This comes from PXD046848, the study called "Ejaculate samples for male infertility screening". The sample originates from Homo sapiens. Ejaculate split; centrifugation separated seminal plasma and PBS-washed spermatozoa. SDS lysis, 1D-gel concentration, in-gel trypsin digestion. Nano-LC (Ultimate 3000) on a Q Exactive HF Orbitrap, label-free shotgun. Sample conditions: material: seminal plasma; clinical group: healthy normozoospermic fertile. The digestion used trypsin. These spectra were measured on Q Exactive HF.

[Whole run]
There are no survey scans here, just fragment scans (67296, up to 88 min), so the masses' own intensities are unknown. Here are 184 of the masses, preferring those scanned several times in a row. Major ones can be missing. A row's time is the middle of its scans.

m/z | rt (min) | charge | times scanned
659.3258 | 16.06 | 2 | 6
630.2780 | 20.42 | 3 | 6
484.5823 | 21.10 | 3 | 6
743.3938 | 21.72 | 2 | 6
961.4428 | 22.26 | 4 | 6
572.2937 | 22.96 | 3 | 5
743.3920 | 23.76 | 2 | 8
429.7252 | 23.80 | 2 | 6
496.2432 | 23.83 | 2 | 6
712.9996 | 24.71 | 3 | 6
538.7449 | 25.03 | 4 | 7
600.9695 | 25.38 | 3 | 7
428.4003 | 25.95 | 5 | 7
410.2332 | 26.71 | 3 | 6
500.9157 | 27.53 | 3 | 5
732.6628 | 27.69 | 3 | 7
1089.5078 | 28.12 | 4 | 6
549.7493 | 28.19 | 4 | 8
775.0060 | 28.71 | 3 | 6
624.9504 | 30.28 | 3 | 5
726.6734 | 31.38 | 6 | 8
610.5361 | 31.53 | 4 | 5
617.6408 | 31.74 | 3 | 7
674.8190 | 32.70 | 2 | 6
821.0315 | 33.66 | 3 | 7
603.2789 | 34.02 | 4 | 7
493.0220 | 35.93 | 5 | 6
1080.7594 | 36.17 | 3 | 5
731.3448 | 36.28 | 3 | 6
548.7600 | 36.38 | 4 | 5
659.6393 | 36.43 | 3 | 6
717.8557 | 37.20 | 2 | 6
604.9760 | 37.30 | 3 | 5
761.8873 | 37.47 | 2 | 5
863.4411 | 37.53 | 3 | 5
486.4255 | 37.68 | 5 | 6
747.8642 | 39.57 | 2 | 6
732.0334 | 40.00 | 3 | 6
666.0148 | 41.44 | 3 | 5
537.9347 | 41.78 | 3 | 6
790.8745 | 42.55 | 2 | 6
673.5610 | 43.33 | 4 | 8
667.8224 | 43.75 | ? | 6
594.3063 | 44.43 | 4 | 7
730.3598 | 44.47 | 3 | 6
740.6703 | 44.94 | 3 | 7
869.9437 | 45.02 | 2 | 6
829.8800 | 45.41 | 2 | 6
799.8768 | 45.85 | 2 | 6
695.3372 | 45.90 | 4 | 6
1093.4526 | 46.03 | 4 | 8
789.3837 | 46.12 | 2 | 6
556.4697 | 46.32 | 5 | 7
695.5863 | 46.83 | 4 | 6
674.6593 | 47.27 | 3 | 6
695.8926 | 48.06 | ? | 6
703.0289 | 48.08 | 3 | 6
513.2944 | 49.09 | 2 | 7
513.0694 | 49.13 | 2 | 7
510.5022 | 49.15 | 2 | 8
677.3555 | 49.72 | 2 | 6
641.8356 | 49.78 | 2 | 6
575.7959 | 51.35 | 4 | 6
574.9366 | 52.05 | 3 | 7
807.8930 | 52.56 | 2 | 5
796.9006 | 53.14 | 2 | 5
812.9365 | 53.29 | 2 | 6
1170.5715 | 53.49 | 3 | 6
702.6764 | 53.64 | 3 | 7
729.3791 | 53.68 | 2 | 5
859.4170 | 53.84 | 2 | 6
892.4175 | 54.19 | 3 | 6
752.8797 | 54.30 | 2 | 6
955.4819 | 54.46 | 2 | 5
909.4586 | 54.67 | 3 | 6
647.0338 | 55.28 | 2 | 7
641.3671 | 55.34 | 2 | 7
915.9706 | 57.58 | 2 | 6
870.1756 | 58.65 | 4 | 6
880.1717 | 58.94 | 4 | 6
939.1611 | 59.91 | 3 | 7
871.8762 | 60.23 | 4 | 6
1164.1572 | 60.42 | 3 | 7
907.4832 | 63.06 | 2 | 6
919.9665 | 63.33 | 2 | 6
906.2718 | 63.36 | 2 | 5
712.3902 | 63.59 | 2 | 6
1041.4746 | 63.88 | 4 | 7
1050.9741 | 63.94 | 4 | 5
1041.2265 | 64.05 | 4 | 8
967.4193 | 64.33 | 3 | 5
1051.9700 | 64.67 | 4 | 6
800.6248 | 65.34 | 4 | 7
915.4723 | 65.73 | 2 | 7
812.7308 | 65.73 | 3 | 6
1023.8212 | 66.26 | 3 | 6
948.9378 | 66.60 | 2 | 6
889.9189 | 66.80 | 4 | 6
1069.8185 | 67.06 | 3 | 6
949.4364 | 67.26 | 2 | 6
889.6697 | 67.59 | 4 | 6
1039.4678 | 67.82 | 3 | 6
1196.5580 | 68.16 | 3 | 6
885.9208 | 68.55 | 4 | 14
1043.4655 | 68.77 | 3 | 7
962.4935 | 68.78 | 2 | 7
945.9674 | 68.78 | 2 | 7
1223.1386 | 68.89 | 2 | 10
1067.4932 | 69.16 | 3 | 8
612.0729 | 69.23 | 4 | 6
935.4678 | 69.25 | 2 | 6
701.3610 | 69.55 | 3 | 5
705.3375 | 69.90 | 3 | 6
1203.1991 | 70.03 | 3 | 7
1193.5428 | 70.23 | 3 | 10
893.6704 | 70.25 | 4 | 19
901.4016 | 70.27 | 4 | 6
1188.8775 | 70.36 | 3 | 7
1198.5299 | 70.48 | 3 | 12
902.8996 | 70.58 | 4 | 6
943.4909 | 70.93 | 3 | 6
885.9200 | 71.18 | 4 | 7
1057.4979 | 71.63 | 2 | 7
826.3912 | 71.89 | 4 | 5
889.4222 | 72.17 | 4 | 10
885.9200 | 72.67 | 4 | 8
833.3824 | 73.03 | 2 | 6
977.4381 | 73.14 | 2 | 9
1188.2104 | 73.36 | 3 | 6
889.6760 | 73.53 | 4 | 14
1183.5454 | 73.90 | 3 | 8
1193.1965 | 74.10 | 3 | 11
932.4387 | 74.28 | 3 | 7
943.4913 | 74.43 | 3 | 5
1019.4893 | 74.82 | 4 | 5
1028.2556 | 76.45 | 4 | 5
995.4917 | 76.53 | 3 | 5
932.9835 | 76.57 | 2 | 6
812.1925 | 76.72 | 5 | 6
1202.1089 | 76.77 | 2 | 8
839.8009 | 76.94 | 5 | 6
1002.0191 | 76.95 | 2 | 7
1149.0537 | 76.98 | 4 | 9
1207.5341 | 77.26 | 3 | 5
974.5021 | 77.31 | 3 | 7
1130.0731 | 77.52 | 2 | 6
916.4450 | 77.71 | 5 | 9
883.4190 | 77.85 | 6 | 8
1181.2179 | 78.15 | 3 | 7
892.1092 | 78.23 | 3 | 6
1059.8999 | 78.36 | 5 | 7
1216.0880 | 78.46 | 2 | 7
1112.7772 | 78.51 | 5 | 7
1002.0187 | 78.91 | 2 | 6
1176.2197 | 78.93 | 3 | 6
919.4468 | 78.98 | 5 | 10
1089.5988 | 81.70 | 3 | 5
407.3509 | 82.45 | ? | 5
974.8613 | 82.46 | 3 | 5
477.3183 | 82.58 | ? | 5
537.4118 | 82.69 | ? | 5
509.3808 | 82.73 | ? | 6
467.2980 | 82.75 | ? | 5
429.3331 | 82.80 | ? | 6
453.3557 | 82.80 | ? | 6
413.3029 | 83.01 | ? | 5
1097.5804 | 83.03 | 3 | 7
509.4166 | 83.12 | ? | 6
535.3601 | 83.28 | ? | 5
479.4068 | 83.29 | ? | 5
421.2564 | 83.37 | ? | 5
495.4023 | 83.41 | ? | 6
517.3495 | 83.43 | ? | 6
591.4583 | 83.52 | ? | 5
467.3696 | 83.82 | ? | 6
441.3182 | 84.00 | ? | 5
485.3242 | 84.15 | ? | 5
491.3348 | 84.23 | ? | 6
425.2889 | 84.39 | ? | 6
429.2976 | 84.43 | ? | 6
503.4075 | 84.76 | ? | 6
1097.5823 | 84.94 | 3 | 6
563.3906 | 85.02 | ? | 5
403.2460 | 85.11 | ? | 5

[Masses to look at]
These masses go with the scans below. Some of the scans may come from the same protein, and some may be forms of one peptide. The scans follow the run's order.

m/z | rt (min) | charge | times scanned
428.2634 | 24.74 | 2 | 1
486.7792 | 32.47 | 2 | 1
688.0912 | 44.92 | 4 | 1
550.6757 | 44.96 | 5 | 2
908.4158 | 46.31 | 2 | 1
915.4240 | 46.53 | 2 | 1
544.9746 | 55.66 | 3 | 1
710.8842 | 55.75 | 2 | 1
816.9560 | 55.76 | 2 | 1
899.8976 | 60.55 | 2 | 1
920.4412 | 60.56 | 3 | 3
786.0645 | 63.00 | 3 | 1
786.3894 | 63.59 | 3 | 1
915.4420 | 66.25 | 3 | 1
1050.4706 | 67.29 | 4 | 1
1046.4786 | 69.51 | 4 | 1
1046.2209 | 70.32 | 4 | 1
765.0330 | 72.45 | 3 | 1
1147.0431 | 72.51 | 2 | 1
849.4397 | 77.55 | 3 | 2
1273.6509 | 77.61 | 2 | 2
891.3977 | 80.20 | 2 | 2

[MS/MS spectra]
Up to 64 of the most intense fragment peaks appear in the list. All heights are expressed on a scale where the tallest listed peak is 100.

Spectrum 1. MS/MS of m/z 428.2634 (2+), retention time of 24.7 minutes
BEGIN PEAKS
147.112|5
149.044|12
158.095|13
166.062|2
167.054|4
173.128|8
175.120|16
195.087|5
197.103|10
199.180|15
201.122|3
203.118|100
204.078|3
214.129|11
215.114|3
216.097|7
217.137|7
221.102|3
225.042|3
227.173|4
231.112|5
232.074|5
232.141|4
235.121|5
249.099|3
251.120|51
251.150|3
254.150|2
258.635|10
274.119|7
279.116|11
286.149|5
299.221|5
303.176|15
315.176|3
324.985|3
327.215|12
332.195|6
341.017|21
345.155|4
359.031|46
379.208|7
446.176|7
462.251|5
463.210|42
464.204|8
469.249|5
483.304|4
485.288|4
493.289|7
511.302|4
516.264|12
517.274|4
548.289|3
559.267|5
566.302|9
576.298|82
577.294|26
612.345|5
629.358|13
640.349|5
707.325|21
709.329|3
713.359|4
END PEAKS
Interpreted peaks: nothing assigned
Suggested sequence: unidentified

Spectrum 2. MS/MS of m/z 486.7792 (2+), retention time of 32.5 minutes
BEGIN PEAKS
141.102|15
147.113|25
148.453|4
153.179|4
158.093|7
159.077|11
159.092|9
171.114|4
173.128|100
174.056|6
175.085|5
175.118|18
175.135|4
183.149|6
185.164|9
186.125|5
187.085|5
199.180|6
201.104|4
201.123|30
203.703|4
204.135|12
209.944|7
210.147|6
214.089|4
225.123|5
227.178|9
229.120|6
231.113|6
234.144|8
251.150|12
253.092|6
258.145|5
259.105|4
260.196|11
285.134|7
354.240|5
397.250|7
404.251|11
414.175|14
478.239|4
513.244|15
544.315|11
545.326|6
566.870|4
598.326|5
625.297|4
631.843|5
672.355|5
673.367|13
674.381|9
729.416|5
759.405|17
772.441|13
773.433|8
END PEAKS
Interpreted peaks: 147.113 = y1; 260.196 = y2; 673.367 = y5; 772.441 = y6; 201.123 = b2; 173.128 = a2; 414.175 = int EFH; 513.244 = int VEFH
Suggested sequence: SLVEFHLK
Estimated probability: 0.99
From: Phospholipase A1 member A (PLA1A, Q53H76)

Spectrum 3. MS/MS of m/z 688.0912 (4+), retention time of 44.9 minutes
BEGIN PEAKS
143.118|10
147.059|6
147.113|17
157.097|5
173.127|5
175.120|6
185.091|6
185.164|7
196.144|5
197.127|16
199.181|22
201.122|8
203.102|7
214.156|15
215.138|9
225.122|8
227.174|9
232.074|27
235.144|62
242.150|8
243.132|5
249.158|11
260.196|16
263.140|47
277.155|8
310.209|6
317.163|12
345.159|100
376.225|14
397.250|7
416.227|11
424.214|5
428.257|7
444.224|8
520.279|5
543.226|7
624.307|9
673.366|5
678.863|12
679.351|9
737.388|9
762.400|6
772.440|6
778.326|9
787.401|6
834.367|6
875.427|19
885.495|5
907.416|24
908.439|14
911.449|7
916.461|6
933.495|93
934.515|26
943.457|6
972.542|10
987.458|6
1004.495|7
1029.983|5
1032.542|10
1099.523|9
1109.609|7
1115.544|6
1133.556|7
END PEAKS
Compared with scan 2, the neutral mass is about 1776.79 Da heavier. Shared peaks include that scan's y1, y2, y5 and y6.
Interpreted peaks: 147.113 = y1; 260.196 = y2; 397.250 = y3; 673.366 = y5; 772.440 = y6; 972.542 = y8; 1109.609 = y9; 416.227 = y10+++; 907.416 = y14++; 1029.983 = y17++; 263.140 = b2; 376.225 = b3; 875.427 = y14-CH4SO++; 235.144 = a2
Suggested sequence: VYLLTTSSAPYC[+57.0215]M[+15.9949]HHSLVEFHLK
Estimated probability: 0.99
From: Phospholipase A1 member A (PLA1A, Q53H76)

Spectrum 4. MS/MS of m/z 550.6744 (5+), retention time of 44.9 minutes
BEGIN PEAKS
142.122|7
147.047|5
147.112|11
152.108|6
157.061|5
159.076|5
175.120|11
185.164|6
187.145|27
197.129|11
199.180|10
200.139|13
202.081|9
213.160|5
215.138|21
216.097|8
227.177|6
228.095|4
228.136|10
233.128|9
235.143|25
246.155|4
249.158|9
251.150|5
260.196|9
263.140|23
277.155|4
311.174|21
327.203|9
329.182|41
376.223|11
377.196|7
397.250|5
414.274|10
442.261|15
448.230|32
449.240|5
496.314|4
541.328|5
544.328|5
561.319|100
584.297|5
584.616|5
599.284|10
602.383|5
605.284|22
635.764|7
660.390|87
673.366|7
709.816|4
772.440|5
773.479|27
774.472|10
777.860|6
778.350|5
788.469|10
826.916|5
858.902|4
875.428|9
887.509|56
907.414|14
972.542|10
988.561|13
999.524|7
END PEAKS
The same neutral mass as scan 3, at another charge and at about the same time. Shared peaks include that scan's b3, y1, y2, y3, y5, y6, y8 and y14++.
Interpreted peaks: 147.112 = y1; 260.196 = y2; 397.250 = y3; 544.328 = y4; 673.366 = y5; 772.440 = y6; 972.542 = y8; 858.902 = y13++; 907.414 = y14++; 605.284 = y14+++; 263.140 = b2; 376.223 = b3; 875.428 = y14-CH4SO++; 235.143 = a2
Suggested sequence: VYLLTTSSAPYC[+57.0215]M[+15.9949]HHSLVEFHLK
Estimated probability: 0.99
From: Phospholipase A1 member A (PLA1A, Q53H76)

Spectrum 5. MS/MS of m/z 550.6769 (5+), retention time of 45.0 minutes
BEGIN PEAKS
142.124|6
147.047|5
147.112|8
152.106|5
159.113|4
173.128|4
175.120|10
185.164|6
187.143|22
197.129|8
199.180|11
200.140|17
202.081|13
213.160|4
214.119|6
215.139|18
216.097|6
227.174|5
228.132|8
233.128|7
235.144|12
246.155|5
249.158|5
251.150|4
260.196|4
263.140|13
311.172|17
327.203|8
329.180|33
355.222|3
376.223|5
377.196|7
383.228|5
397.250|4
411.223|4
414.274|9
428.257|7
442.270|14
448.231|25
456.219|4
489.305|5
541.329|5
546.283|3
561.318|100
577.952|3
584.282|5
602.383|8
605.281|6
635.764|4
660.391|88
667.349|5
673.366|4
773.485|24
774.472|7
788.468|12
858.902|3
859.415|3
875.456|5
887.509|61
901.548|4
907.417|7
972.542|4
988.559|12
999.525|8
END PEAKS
The same neutral mass as scan 3, at another charge and at about the same time. Recurring here: scan 3's b2, b3, y1, y2, y3, y5, y8 and y14++.
Interpreted peaks: 147.112 = y1; 260.196 = y2; 397.250 = y3; 673.366 = y5; 972.542 = y8; 858.902 = y13++; 907.417 = y14++; 605.281 = y14+++; 263.140 = b2; 376.223 = b3; 489.305 = b4; 235.144 = a2
Suggested sequence: VYLLTTSSAPYC[+57.0215]M[+15.9949]HHSLVEFHLK
Estimated probability: 0.90
From: Phospholipase A1 member A (PLA1A, Q53H76)

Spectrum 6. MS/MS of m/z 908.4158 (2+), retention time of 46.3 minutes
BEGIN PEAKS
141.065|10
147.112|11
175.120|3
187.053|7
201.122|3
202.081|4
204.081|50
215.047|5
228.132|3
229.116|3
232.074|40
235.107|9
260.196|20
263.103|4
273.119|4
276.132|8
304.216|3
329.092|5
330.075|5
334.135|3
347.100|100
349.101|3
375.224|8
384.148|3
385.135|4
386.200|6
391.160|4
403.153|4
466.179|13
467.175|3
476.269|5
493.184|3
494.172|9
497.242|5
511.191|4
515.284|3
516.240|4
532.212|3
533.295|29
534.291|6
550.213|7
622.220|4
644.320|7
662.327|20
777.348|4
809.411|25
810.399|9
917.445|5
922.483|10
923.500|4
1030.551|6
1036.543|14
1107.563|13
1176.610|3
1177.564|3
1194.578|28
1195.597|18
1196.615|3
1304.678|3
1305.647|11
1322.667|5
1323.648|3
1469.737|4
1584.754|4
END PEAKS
Interpreted peaks: 147.112 = y1; 260.196 = y2; 375.224 = y3; 476.269 = y4; 533.295 = y5; 662.327 = y6; 809.411 = y7; 922.483 = y8; 1036.543 = y9; 1107.563 = y10; 1194.578 = y11; 1322.667 = y12; 1469.737 = y13; 1584.754 = y14; 232.074 = b2; 347.100 = b3; 494.172 = b4; 622.220 = b5; 515.284 = y5-H2O; 644.320 = y6-H2O; 1176.610 = y11-H2O; 1177.564 = y11-NH3; 1305.647 = y12-NH3; 329.092 = b3-H2O; 204.081 = a2; 201.122 = int DL-CO; 228.132 = int NL; 229.116 = int DL; 235.107 = int DF-CO; 263.103 = int DF; 273.119 = int SAN; 276.132 = int FQ; 386.200 = int SANL; 391.160 = int DFQ
Suggested sequence: C[+57.0215]ADFQSANLFEGTDLK
Estimated probability: 0.99
From: Phospholipase A1 member A (PLA1A, Q53H76)

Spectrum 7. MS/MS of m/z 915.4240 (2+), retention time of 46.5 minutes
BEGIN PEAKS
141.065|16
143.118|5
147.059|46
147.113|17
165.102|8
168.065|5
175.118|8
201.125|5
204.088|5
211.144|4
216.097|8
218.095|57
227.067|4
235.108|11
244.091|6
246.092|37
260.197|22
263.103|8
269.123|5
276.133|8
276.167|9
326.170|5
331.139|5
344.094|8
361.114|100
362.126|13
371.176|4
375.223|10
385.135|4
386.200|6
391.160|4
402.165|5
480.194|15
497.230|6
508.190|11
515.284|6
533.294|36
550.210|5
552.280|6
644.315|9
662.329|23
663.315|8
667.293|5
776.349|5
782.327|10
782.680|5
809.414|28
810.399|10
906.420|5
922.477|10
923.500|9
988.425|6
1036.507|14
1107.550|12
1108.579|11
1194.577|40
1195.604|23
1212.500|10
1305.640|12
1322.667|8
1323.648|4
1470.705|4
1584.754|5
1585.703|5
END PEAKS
Compared with scan 6, the neutral mass is about 14.02 Da heavier. Shared peaks include that scan's y5, y6, y7, y8, y10, y11, y12 and y14. Shifted by that mass: scan 6's b2 to 246.092, b3 to 361.114, b4 to 508.190.
Interpreted peaks: 147.113 = y1; 260.197 = y2; 375.223 = y3; 533.294 = y5; 662.329 = y6; 809.414 = y7; 922.477 = y8; 1107.550 = y10; 1194.577 = y11; 1322.667 = y12; 1584.754 = y14; 246.092 = b2; 361.114 = b3; 508.190 = b4; 515.284 = y5-H2O; 644.315 = y6-H2O; 1305.640 = y12-NH3; 147.059 = a1; 218.095 = a2; 480.194 = a4; 906.420 = parent-H2O++; 216.097 = int QS; 235.108 = int DF-CO; 263.103 = int DF; 276.133 = int FQ; 386.200 = int SANL; 391.160 = int DFQ
Suggested sequence: C[+71.0371]ADFQSANLFEGTDLK
Estimated probability: 0.75
From: Phospholipase A1 member A (PLA1A, Q53H76), if the peptide is right

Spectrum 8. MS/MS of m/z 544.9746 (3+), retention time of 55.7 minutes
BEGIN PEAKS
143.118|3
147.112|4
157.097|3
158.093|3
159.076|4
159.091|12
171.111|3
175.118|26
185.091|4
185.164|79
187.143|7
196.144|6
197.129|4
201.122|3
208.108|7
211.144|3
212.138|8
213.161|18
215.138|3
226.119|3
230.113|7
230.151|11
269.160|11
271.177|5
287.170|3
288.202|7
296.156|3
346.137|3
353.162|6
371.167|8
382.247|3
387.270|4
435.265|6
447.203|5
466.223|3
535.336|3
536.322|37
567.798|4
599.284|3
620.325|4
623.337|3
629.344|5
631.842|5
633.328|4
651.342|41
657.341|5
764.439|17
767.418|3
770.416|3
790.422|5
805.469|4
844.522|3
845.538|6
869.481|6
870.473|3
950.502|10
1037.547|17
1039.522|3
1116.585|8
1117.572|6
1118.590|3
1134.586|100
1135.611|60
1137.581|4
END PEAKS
Interpreted peaks: 175.118 = y1; 288.202 = y2; 435.265 = y3; 536.322 = y4; 651.342 = y5; 950.502 = y7; 1037.547 = y8; 1134.586 = y9; 567.798 = y9++; 631.842 = y10++; 767.418 = y13++; 213.161 = b2; 869.481 = b8; 158.093 = y1-NH3; 271.177 = y2-NH3; 633.328 = y5-H2O; 1116.585 = y9-H2O; 1117.572 = y9-NH3; 623.337 = y10-NH3++; 185.164 = a2; 143.118 = int LG-CO; 157.097 = int PS-CO; 159.076 = int GT; 171.111 = int LG; 185.091 = int PS; 212.138 = int TK-H2O; 230.151 = int TK; 269.160 = int GTK-H2O; 287.170 = int GTK; 371.167 = int PSW; 159.091 = imm W
Suggested sequence: VLGTKPSWIDTFIR
Estimated probability: 0.99
From: Phospholipase A1 member A (PLA1A, Q53H76)

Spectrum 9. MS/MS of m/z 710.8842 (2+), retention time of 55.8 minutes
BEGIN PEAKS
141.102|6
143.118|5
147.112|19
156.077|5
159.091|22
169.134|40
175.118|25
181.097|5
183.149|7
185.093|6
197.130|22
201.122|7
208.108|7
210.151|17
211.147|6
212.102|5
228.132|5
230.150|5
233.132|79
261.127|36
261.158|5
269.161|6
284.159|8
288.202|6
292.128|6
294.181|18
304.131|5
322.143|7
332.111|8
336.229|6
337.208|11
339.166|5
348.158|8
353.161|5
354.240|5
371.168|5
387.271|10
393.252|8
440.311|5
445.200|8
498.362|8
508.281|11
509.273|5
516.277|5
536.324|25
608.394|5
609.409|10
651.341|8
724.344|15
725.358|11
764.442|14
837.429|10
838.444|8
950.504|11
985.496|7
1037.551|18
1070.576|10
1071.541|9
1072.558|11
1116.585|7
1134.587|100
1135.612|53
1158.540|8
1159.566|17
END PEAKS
Compared with scan 8, this peptide measures about 212.15 Da lighter. Shared peaks include scan 8's y1, y2, y4, y5, y7, y8 and y9.
Interpreted peaks: 175.118 = y1; 288.202 = y2; 536.324 = y4; 651.341 = y5; 950.504 = y7; 1037.551 = y8; 1134.587 = y9; 1116.585 = y9-H2O; 269.161 = b3-H2O; 353.161 = int PSW-H2O; 371.168 = int PSW; 159.091 = imm W
Suggested sequence: GTKPSWIDTFIR
Estimated probability: 0.99
From: Phospholipase A1 member A (PLA1A, Q53H76)

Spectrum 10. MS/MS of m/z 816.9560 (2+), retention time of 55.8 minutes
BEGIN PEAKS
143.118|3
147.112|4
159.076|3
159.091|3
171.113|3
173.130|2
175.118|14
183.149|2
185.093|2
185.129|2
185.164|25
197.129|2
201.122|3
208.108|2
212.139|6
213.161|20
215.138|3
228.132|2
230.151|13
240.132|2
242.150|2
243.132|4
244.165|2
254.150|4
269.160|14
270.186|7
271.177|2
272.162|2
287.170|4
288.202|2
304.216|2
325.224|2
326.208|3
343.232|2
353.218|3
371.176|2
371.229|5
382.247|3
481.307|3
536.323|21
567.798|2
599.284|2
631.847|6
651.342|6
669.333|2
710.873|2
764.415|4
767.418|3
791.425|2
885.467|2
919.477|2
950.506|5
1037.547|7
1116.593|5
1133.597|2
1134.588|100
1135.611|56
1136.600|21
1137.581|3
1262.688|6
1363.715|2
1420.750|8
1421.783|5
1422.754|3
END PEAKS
Same neutral mass as scan 8, in a different charge state and at about the same time. Shared peaks include that scan's y4, y5, y7, y8, y9, y9++, y10++ and y13++.
Interpreted peaks: 175.118 = y1; 288.202 = y2; 536.323 = y4; 651.342 = y5; 764.415 = y6; 950.506 = y7; 1037.547 = y8; 1134.588 = y9; 567.798 = y9++; 1262.688 = y10; 631.847 = y10++; 1363.715 = y11; 1420.750 = y12; 710.873 = y12++; 767.418 = y13++; 213.161 = b2; 270.186 = b3; 371.229 = b4; 271.177 = y2-NH3; 1116.593 = y9-H2O; 353.218 = b4-H2O; 481.307 = b5-H2O; 185.164 = a2; 343.232 = a4; 143.118 = int LG-CO; 159.076 = int GT; 171.113 = int LG; 185.093 = int PS; 212.139 = int TK-H2O; 230.151 = int TK; 269.160 = int GTK-H2O; 287.170 = int GTK; 599.284 = int PSWID; 159.091 = imm W
Suggested sequence: VLGTKPSWIDTFIR
Estimated probability: 0.99
From: Phospholipase A1 member A (PLA1A, Q53H76)

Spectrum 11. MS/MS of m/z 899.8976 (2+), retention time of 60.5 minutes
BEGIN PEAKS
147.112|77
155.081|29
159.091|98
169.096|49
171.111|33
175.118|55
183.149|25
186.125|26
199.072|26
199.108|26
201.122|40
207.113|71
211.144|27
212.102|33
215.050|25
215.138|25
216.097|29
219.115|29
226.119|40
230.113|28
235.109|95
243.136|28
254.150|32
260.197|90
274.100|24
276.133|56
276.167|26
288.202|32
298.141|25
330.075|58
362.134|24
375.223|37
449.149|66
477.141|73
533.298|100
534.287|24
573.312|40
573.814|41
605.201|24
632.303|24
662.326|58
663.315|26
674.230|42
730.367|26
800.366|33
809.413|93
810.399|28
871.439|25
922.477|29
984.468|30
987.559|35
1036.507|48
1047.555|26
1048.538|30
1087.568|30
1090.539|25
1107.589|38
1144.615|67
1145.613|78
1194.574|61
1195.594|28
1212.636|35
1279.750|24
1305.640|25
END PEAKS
Compared with scan 6, this peptide measures about 17.04 Da lighter. Shared peaks include scan 6's y1, y2, y3, y5, y6, y7 and y8. Shifted by that mass: that scan's b4 to 477.141.
Interpreted peaks: 147.112 = y1; 260.197 = y2; 375.223 = y3; 533.298 = y5; 662.326 = y6; 809.413 = y7; 922.477 = y8; 1107.589 = y10; 215.050 = b2; 330.075 = b3; 477.141 = b4; 605.201 = b5; 1090.539 = y10-NH3; 1305.640 = y12-NH3; 674.230 = b6-H2O; 449.149 = a4; 274.100 = int GTD
Suggested sequence: C[+39.9949]ADFQSANLFEGTDLK
Estimated probability: 0.75
From: Phospholipase A1 member A (PLA1A, Q53H76), if the peptide is right

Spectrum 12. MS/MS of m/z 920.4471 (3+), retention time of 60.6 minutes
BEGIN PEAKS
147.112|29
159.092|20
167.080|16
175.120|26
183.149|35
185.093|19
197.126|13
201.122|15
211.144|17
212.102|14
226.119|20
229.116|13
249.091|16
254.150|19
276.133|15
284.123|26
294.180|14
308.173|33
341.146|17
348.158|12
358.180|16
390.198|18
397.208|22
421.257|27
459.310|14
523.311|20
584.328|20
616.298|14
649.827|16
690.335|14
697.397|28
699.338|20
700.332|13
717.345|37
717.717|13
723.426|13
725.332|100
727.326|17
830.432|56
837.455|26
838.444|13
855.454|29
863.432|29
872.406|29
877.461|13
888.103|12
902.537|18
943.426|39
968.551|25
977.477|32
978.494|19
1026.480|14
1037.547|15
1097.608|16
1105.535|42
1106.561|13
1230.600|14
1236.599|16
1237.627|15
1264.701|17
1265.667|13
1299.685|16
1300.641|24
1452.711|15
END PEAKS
Interpreted peaks: 147.112 = y1; 397.208 = y3; 725.332 = y6; 872.406 = y7; 943.426 = y8; 308.173 = b3; 421.257 = b4; 584.328 = b5; 697.397 = b6; 968.551 = b9; 1097.608 = b10; 1026.480 = y9-CH4SO; 837.455 = b8-H2O; 358.180 = int PLM[+15.9949]
Suggested sequence: AVHLYISALENSC[+57.0215]PLM[+15.9949]AFPC[+57.0215]ASYK with an M+1 precursor
Estimated probability: 0.85
From: Phospholipase A1 member A (PLA1A, Q53H76)

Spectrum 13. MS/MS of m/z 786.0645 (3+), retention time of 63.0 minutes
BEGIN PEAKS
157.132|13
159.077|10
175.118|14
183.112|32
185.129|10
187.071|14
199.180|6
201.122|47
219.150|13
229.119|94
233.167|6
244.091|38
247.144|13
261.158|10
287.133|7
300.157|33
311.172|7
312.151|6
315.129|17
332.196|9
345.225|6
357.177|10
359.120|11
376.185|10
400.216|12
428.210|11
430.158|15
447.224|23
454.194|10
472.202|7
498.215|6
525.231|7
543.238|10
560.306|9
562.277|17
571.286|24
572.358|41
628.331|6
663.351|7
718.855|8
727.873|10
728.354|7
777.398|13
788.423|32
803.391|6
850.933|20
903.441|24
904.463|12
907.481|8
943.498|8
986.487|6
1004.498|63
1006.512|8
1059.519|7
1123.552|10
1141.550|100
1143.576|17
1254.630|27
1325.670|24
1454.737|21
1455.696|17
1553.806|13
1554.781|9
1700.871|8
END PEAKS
Interpreted peaks: 175.118 = y1; 345.225 = y3; 572.358 = y5; 788.423 = y7; 903.441 = y8; 1004.498 = y9; 1141.550 = y10; 571.286 = y10++; 1254.630 = y11; 1325.670 = y12; 663.351 = y12++; 1454.737 = y13; 727.873 = y13++; 1553.806 = y14; 777.398 = y14++; 1700.871 = y15; 850.933 = y15++; 907.481 = y16++; 229.119 = b2; 300.157 = b3; 357.177 = b4; 472.202 = b5; 543.238 = b6; 803.391 = b8; 986.487 = y9-H2O; 1123.552 = y10-H2O; 562.277 = y10-H2O++; 718.855 = y13-H2O++; 454.194 = b5-H2O; 525.231 = b6-H2O; 201.122 = a2; 157.132 = int AL-CO; 159.077 = int DA-CO; 185.129 = int AL; 187.071 = int DA; 219.150 = int FV-CO; 233.167 = int LF-CO; 244.091 = int DAG; 247.144 = int FV; 261.158 = int LF; 315.129 = int AGDA; 332.196 = int ALF; 359.120 = int DAGD; 376.185 = int FVE; 447.224 = int DALF
Suggested sequence: LDAGDALFVEAIHTDTDNLGIR
Estimated probability: 0.99
From: Phospholipase A1 member A (PLA1A, Q53H76)

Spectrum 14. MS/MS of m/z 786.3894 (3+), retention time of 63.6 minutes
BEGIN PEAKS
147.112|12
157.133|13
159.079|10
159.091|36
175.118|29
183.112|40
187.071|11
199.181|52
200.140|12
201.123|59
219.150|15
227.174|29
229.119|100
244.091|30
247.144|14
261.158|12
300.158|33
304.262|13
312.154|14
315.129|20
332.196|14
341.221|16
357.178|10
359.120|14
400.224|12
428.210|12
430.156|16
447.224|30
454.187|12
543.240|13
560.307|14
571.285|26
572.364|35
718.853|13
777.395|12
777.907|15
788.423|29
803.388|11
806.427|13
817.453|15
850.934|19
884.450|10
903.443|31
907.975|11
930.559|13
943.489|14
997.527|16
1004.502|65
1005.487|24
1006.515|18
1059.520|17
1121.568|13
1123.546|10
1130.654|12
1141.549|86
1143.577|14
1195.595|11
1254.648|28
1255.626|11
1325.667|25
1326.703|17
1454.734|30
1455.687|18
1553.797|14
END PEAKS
Interpreted peaks: 175.118 = y1; 788.423 = y7; 903.443 = y8; 1004.502 = y9; 1141.549 = y10; 571.285 = y10++; 1254.648 = y11; 1325.667 = y12; 1454.734 = y13; 1553.797 = y14; 777.395 = y14++; 850.934 = y15++; 229.119 = b2; 300.158 = b3; 357.178 = b4; 543.240 = b6; 803.388 = b8; 1123.546 = y10-H2O; 718.853 = y13-H2O++; 454.187 = b5-H2O; 884.450 = b9-H2O; 201.123 = a2; 187.071 = int DA; 219.150 = int FV-CO; 244.091 = int DAG; 247.144 = int FV; 261.158 = int LF; 315.129 = int AGDA; 332.196 = int ALF; 359.120 = int DAGD; 447.224 = int DALF
Suggested sequence: LDAGDALFVEAIHTDTDNLGIR with an M+1 precursor
Estimated probability: 0.35
From: Phospholipase A1 member A (PLA1A, Q53H76), if the peptide is right

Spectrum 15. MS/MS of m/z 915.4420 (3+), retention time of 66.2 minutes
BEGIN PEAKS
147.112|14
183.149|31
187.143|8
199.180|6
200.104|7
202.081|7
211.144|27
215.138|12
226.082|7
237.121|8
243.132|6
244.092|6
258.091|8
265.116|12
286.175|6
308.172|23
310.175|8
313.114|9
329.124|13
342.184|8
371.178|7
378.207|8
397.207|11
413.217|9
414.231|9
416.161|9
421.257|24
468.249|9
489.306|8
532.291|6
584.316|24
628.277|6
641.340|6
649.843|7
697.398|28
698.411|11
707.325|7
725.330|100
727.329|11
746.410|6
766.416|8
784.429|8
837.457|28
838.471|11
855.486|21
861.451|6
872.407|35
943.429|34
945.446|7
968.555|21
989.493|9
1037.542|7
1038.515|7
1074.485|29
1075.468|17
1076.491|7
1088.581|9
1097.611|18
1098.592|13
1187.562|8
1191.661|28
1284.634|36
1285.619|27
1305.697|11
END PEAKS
Interpreted peaks: 147.112 = y1; 310.175 = y2; 397.207 = y3; 468.249 = y4; 628.277 = y5; 725.330 = y6; 872.407 = y7; 943.429 = y8; 1074.485 = y9; 1187.562 = y10; 1284.634 = y11; 308.172 = b3; 421.257 = b4; 584.316 = b5; 697.398 = b6; 784.429 = b7; 855.486 = b8; 968.555 = b9; 1097.611 = b10; 649.843 = b12++; 707.325 = y6-H2O; 766.416 = b7-H2O; 837.457 = b8-H2O; 183.149 = int PL-CO; 202.081 = int NS; 211.144 = int PL; 226.082 = int EN-H2O; 244.092 = int EN; 258.091 = int C[+57.0215]P; 342.184 = int PLM; 371.178 = int C[+57.0215]PL; 416.161 = int PC[+57.0215]AS
Suggested sequence: AVHLYISALENSC[+57.0215]PLMAFPC[+57.0215]ASYK with an M+2 precursor
Estimated probability: 0.98
From: Phospholipase A1 member A (PLA1A, Q53H76)

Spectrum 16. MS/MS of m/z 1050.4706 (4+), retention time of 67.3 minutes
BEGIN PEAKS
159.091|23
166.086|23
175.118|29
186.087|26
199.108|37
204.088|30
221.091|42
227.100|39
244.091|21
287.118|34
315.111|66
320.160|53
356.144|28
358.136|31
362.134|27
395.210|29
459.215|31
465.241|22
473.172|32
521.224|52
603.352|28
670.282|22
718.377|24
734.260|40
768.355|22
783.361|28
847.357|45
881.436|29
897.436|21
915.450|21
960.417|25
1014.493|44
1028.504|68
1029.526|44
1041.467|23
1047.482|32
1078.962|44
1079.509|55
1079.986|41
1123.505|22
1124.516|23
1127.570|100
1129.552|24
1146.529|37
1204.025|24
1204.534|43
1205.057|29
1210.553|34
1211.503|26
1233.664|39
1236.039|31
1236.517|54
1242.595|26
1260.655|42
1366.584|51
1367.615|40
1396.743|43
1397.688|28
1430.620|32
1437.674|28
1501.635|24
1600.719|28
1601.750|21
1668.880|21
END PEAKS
Interpreted peaks: 175.118 = y1; 459.215 = y3; 734.260 = y5; 847.357 = y6; 960.417 = y7; 1123.505 = y8; 1430.620 = y11; 1501.635 = y12; 1078.962 = y17++; 1236.039 = y20++; 603.352 = b6; 718.377 = b7; 881.436 = b8; 1028.504 = b9; 1127.570 = b10; 1242.595 = b11; 395.210 = y3-CH4SO; 1204.025 = y20-CH4SO++; 1124.516 = y8 isotope; 1204.534 = y20-CH4SO++ isotope
Suggested sequence: IPVGHVDYFVN[+0.9840]GGQDQPGC[+57.0215]PTFFYAGYSYLIC[+57.0215]DHM[+15.9949]R with an M+1 precursor
Estimated probability: 0.80
From: Phospholipase A1 member A (PLA1A, Q53H76), if the peptide is right

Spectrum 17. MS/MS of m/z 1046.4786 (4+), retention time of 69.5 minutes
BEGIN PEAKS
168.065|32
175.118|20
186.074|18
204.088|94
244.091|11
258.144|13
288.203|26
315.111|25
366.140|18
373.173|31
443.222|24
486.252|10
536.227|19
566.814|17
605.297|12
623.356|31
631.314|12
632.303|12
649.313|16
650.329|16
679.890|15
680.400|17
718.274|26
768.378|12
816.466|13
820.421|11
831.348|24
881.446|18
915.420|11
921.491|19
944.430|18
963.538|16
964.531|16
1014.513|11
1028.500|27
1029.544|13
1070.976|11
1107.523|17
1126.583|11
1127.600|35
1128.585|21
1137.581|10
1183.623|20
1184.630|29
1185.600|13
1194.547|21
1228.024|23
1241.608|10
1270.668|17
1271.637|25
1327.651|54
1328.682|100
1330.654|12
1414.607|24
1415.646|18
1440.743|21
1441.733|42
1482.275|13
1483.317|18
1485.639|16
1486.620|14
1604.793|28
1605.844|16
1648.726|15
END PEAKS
Interpreted peaks: 175.118 = y1; 443.222 = y3; 718.274 = y5; 831.348 = y6; 944.430 = y7; 1107.523 = y8; 1194.547 = y9; 1414.607 = y11; 1485.639 = y12; 1648.726 = y13; 1070.976 = y17++; 1228.024 = y20++; 881.446 = b8; 1028.500 = b9; 1127.600 = b10; 1241.608 = b11; 315.111 = int PGC[+57.0215]; 605.297 = int PVGHVD
Suggested sequence: IPVGHVDYFVNGGQDQPGC[+57.0215]PTFFYAGYSYLIC[+57.0215]DHMR with an M+2 precursor
Estimated probability: 0.75
Lower-ranked matches: IPVGHVDYFVN[+0.9840]GGQDQPGC[+57.0215]PTFFYAGYSYLIC[+57.0215]DHMR with an M+1 precursor - 0.10
Either deamidation, or the instrument picked a heavier isotope.
From: Phospholipase A1 member A (PLA1A, Q53H76)

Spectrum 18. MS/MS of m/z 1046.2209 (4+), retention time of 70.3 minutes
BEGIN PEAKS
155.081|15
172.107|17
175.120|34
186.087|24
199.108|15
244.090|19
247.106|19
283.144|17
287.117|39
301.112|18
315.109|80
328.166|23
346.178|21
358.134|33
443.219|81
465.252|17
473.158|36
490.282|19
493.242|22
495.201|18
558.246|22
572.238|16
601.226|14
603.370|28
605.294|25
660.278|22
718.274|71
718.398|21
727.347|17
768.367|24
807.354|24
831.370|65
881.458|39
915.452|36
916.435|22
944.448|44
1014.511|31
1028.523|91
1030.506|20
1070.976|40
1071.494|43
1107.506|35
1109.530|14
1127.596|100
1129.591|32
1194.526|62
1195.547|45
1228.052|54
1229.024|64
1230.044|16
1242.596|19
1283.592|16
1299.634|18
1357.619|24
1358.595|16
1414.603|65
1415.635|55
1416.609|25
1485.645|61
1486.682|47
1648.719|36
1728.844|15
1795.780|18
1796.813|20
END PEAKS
Interpreted peaks: 175.120 = y1; 443.219 = y3; 558.246 = y4; 718.274 = y5; 831.370 = y6; 944.448 = y7; 1107.506 = y8; 1194.526 = y9; 1357.619 = y10; 1414.603 = y11; 1485.645 = y12; 1648.719 = y13; 1795.780 = y14; 1070.976 = y17++; 1228.052 = y20++; 603.370 = b6; 718.398 = b7; 881.458 = b8; 1028.523 = b9; 1127.596 = b10; 1242.596 = b11; 1299.634 = b12; 155.081 = int PG; 186.087 = int GQ; 199.108 = int PT; 328.166 = int PTF-H2O; 346.178 = int PTF; 358.134 = int N[+0.9840]GGQ; 490.282 = int PVGHV; 493.242 = int PTFF; 660.278 = int PGC[+57.0215]PTF; 727.347 = int PTFFYA
Suggested sequence: IPVGHVDYFVN[+0.9840]GGQDQPGC[+57.0215]PTFFYAGYSYLIC[+57.0215]DHMR
Estimated probability: 0.80
Lower-ranked matches: IPVGHVDYFVNGGQDQPGC[+57.0215]PTFFYAGYSYLIC[+57.0215]DHMR with an M+1 precursor - 0.05
Either deamidation, or the instrument picked a heavier isotope.
From: Phospholipase A1 member A (PLA1A, Q53H76)

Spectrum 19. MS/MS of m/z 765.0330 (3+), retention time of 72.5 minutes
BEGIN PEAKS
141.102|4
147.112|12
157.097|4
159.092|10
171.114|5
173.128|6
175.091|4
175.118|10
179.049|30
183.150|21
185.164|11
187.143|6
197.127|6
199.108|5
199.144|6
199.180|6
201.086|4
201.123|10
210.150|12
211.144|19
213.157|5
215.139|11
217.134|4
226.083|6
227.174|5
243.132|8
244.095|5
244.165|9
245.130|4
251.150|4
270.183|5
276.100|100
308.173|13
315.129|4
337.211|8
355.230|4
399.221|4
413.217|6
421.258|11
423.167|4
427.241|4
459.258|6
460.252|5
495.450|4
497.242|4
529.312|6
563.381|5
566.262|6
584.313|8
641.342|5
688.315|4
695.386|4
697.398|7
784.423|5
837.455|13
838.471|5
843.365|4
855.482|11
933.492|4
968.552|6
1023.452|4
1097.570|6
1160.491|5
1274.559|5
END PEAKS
Interpreted peaks: 179.049 = y1; 276.100 = y2; 423.167 = y3; 171.114 = b2; 308.173 = b3; 421.258 = b4; 584.313 = b5; 697.398 = b6; 784.423 = b7; 855.482 = b8; 968.552 = b9; 837.455 = b8-H2O; 413.217 = int PLMA
Suggested sequence: AVHLYISALENSC[+57.0215]PLMAFPC[+57.0215]
Estimated probability: 0.99
From: Phospholipase A1 member A (PLA1A, Q53H76)

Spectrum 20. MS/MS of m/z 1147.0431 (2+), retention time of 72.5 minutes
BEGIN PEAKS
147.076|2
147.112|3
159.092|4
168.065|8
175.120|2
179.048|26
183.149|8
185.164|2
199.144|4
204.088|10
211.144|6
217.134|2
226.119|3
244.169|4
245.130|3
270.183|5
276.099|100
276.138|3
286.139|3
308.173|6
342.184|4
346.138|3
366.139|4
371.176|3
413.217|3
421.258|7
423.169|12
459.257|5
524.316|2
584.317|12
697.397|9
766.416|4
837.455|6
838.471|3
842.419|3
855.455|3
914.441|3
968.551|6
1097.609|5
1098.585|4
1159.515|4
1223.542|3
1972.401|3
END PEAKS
Same neutral mass as scan 19, at another charge and at about the same time. The peaks in common include that scan's b3, b4, b5, b6, b9, y1, y2 and y3.
Interpreted peaks: 179.048 = y1; 276.099 = y2; 423.169 = y3; 308.173 = b3; 421.258 = b4; 584.317 = b5; 697.397 = b6; 968.551 = b9; 1097.609 = b10; 766.416 = b7-H2O; 837.455 = b8-H2O; 183.149 = int PL-CO; 211.144 = int PL; 245.130 = int LM; 342.184 = int PLM; 371.176 = int C[+57.0215]PL
Suggested sequence: AVHLYISALENSC[+57.0215]PLMAFPC[+57.0215]
Estimated probability: 0.90
From: Phospholipase A1 member A (PLA1A, Q53H76)

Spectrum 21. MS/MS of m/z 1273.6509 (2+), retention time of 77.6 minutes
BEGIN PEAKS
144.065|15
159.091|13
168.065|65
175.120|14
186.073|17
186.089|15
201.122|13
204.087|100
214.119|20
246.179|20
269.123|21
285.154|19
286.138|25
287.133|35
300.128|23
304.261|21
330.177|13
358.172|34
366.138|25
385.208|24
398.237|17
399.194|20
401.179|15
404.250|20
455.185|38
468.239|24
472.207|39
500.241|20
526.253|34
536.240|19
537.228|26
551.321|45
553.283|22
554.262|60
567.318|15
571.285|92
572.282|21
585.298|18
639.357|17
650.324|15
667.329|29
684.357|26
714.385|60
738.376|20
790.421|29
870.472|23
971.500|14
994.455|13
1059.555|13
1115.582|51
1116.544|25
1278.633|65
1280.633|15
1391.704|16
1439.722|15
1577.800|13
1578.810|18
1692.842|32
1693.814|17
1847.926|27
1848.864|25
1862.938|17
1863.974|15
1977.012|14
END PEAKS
Interpreted peaks: 246.179 = y2; 404.250 = y4; 551.321 = y5; 714.385 = y6; 870.472 = y8; 1115.582 = y11; 1278.633 = y12; 1391.704 = y13; 1577.800 = y14; 1692.842 = y15; 1862.938 = y17; 287.133 = b3; 358.172 = b4; 472.207 = b5; 571.285 = b6; 684.357 = b7; 269.123 = b3-H2O; 455.185 = b5-NH3; 553.283 = b6-H2O; 554.262 = b6-NH3; 667.329 = b7-NH3; 738.376 = b8-NH3; 330.177 = a4; 186.089 = int NA; 214.119 = int NV; 285.154 = int ANV; 286.138 = int AVD; 300.128 = int NAN; 398.237 = int ANVI; 401.179 = int VDW; 159.091 = imm W; 1578.810 = y14 isotope
Suggested sequence: ATNANVIAVDWIYGSTGVYFSAVK
Estimated probability: 0.99
From: Phospholipase A1 member A (PLA1A, Q53H76)

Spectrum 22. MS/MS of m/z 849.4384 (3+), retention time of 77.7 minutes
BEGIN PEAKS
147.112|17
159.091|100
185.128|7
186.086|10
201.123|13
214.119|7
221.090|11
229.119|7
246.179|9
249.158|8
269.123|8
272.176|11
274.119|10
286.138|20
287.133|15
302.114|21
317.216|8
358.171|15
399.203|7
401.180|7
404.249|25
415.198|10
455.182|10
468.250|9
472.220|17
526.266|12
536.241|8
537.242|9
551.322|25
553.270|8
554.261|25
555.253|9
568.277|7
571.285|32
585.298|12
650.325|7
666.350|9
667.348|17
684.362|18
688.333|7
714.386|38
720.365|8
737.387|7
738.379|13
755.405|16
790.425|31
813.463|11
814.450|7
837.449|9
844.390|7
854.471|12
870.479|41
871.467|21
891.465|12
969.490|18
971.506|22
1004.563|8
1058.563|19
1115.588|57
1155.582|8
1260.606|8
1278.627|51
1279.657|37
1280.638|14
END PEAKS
Same neutral mass as scan 21, at another charge and at about the same time. The peaks in common include scan 21's b7, y2, y4, y5, y6, y8, y11 and y12.
Interpreted peaks: 147.112 = y1; 246.179 = y2; 317.216 = y3; 404.249 = y4; 551.322 = y5; 714.386 = y6; 813.463 = y7; 870.479 = y8; 971.506 = y9; 1058.563 = y10; 1115.588 = y11; 1278.627 = y12; 287.133 = b3; 358.171 = b4; 472.220 = b5; 571.285 = b6; 684.362 = b7; 755.405 = b8; 854.471 = b9; 969.490 = b10; 1155.582 = b11; 1260.606 = y12-H2O; 269.123 = b3-H2O; 455.182 = b5-NH3; 553.270 = b6-H2O; 554.261 = b6-NH3; 666.350 = b7-H2O; 667.348 = b7-NH3; 737.387 = b8-H2O; 738.379 = b8-NH3; 837.449 = b9-NH3; 185.128 = int IA; 186.086 = int NA; 214.119 = int NV; 221.090 = int YG; 274.119 = int DW-CO; 286.138 = int AVD; 302.114 = int DW; 401.180 = int VDW; 415.198 = int DWI; 159.091 = imm W
Suggested sequence: ATNANVIAVDWIYGSTGVYFSAVK
Estimated probability: 0.99
From: Phospholipase A1 member A (PLA1A, Q53H76)

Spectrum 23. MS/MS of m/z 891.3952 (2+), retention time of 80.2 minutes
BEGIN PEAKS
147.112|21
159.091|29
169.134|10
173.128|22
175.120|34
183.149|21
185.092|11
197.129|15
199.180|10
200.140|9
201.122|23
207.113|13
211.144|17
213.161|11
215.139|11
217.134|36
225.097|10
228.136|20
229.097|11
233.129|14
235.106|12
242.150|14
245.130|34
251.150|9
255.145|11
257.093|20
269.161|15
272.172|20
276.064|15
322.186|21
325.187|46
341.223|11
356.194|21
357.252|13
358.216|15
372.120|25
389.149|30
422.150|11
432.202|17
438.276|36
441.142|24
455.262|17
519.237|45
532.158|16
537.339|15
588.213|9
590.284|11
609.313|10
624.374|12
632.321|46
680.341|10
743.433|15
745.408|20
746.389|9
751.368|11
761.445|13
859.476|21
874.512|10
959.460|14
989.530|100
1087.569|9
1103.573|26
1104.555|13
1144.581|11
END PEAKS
Interpreted peaks: 175.120 = y1; 272.172 = y2; 432.202 = y3; 519.237 = y4; 632.321 = y5; 745.408 = y6; 989.530 = y8; 1103.573 = y9; 257.093 = b2; 372.120 = b3; 532.158 = b4; 255.145 = y2-NH3; 229.097 = a2; 358.216 = int PFL; 389.149 = int LDC[+57.0215]; 422.150 = int C[+57.0215]FN
Suggested sequence: C[+39.9949]LDC[+57.0215]FNPFLLSC[+57.0215]PR
Estimated probability: 0.75
From: Phospholipase A1 member A (PLA1A, Q53H76), if the peptide is right

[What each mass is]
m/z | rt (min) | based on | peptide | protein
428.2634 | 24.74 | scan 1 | unknown | -
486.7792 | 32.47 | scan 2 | SLVEFHLK | PLA1A
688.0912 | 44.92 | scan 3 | VYLLTTSSAPYC[+57.0215]M[+15.9949]HHSLVEFHLK | PLA1A
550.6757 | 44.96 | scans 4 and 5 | VYLLTTSSAPYC[+57.0215]M[+15.9949]HHSLVEFHLK | PLA1A
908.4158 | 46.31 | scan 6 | C[+57.0215]ADFQSANLFEGTDLK | PLA1A
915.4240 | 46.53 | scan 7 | C[+71.0371]ADFQSANLFEGTDLK (uncertain) | PLA1A, if the peptide is right
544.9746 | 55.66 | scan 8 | VLGTKPSWIDTFIR | PLA1A
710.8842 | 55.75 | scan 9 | GTKPSWIDTFIR | PLA1A
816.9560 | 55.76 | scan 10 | VLGTKPSWIDTFIR | PLA1A
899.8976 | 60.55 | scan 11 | C[+39.9949]ADFQSANLFEGTDLK (uncertain) | PLA1A, if the peptide is right
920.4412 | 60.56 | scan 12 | AVHLYISALENSC[+57.0215]PLM[+15.9949]AFPC[+57.0215]ASYK with an M+1 precursor | PLA1A
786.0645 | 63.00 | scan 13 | LDAGDALFVEAIHTDTDNLGIR | PLA1A
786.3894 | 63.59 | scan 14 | LDAGDALFVEAIHTDTDNLGIR with an M+1 precursor (only a guess) | PLA1A, if the peptide is right
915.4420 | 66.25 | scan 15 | AVHLYISALENSC[+57.0215]PLMAFPC[+57.0215]ASYK with an M+2 precursor | PLA1A
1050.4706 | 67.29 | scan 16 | IPVGHVDYFVN[+0.9840]GGQDQPGC[+57.0215]PTFFYAGYSYLIC[+57.0215]DHM[+15.9949]R with an M+1 precursor (uncertain) | PLA1A, if the peptide is right
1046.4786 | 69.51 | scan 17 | IPVGHVDYFVNGGQDQPGC[+57.0215]PTFFYAGYSYLIC[+57.0215]DHMR with an M+2 precursor (uncertain) | PLA1A
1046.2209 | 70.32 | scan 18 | IPVGHVDYFVN[+0.9840]GGQDQPGC[+57.0215]PTFFYAGYSYLIC[+57.0215]DHMR (uncertain) | PLA1A
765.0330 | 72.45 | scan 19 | AVHLYISALENSC[+57.0215]PLMAFPC[+57.0215] | PLA1A
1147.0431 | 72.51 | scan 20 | AVHLYISALENSC[+57.0215]PLMAFPC[+57.0215] | PLA1A
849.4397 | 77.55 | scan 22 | ATNANVIAVDWIYGSTGVYFSAVK | PLA1A
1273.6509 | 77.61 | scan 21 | ATNANVIAVDWIYGSTGVYFSAVK | PLA1A
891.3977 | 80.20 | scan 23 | C[+39.9949]LDC[+57.0215]FNPFLLSC[+57.0215]PR (uncertain) | PLA1A, if the peptide is right

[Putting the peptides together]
- Scans 2, 3, 4, 5, 6, 8, 9, 10, 12, 13, 15, 17, 18, 19, 20, 21 and 22: 10 peptides of Phospholipase A1 member A (PLA1A, Q53H76). These scans cover residues 35-50, 93-106, 111-134, 205-286 and 326-348 of its 456 residues. Scans 7, 11, 14, 16 and 23 may belong here too.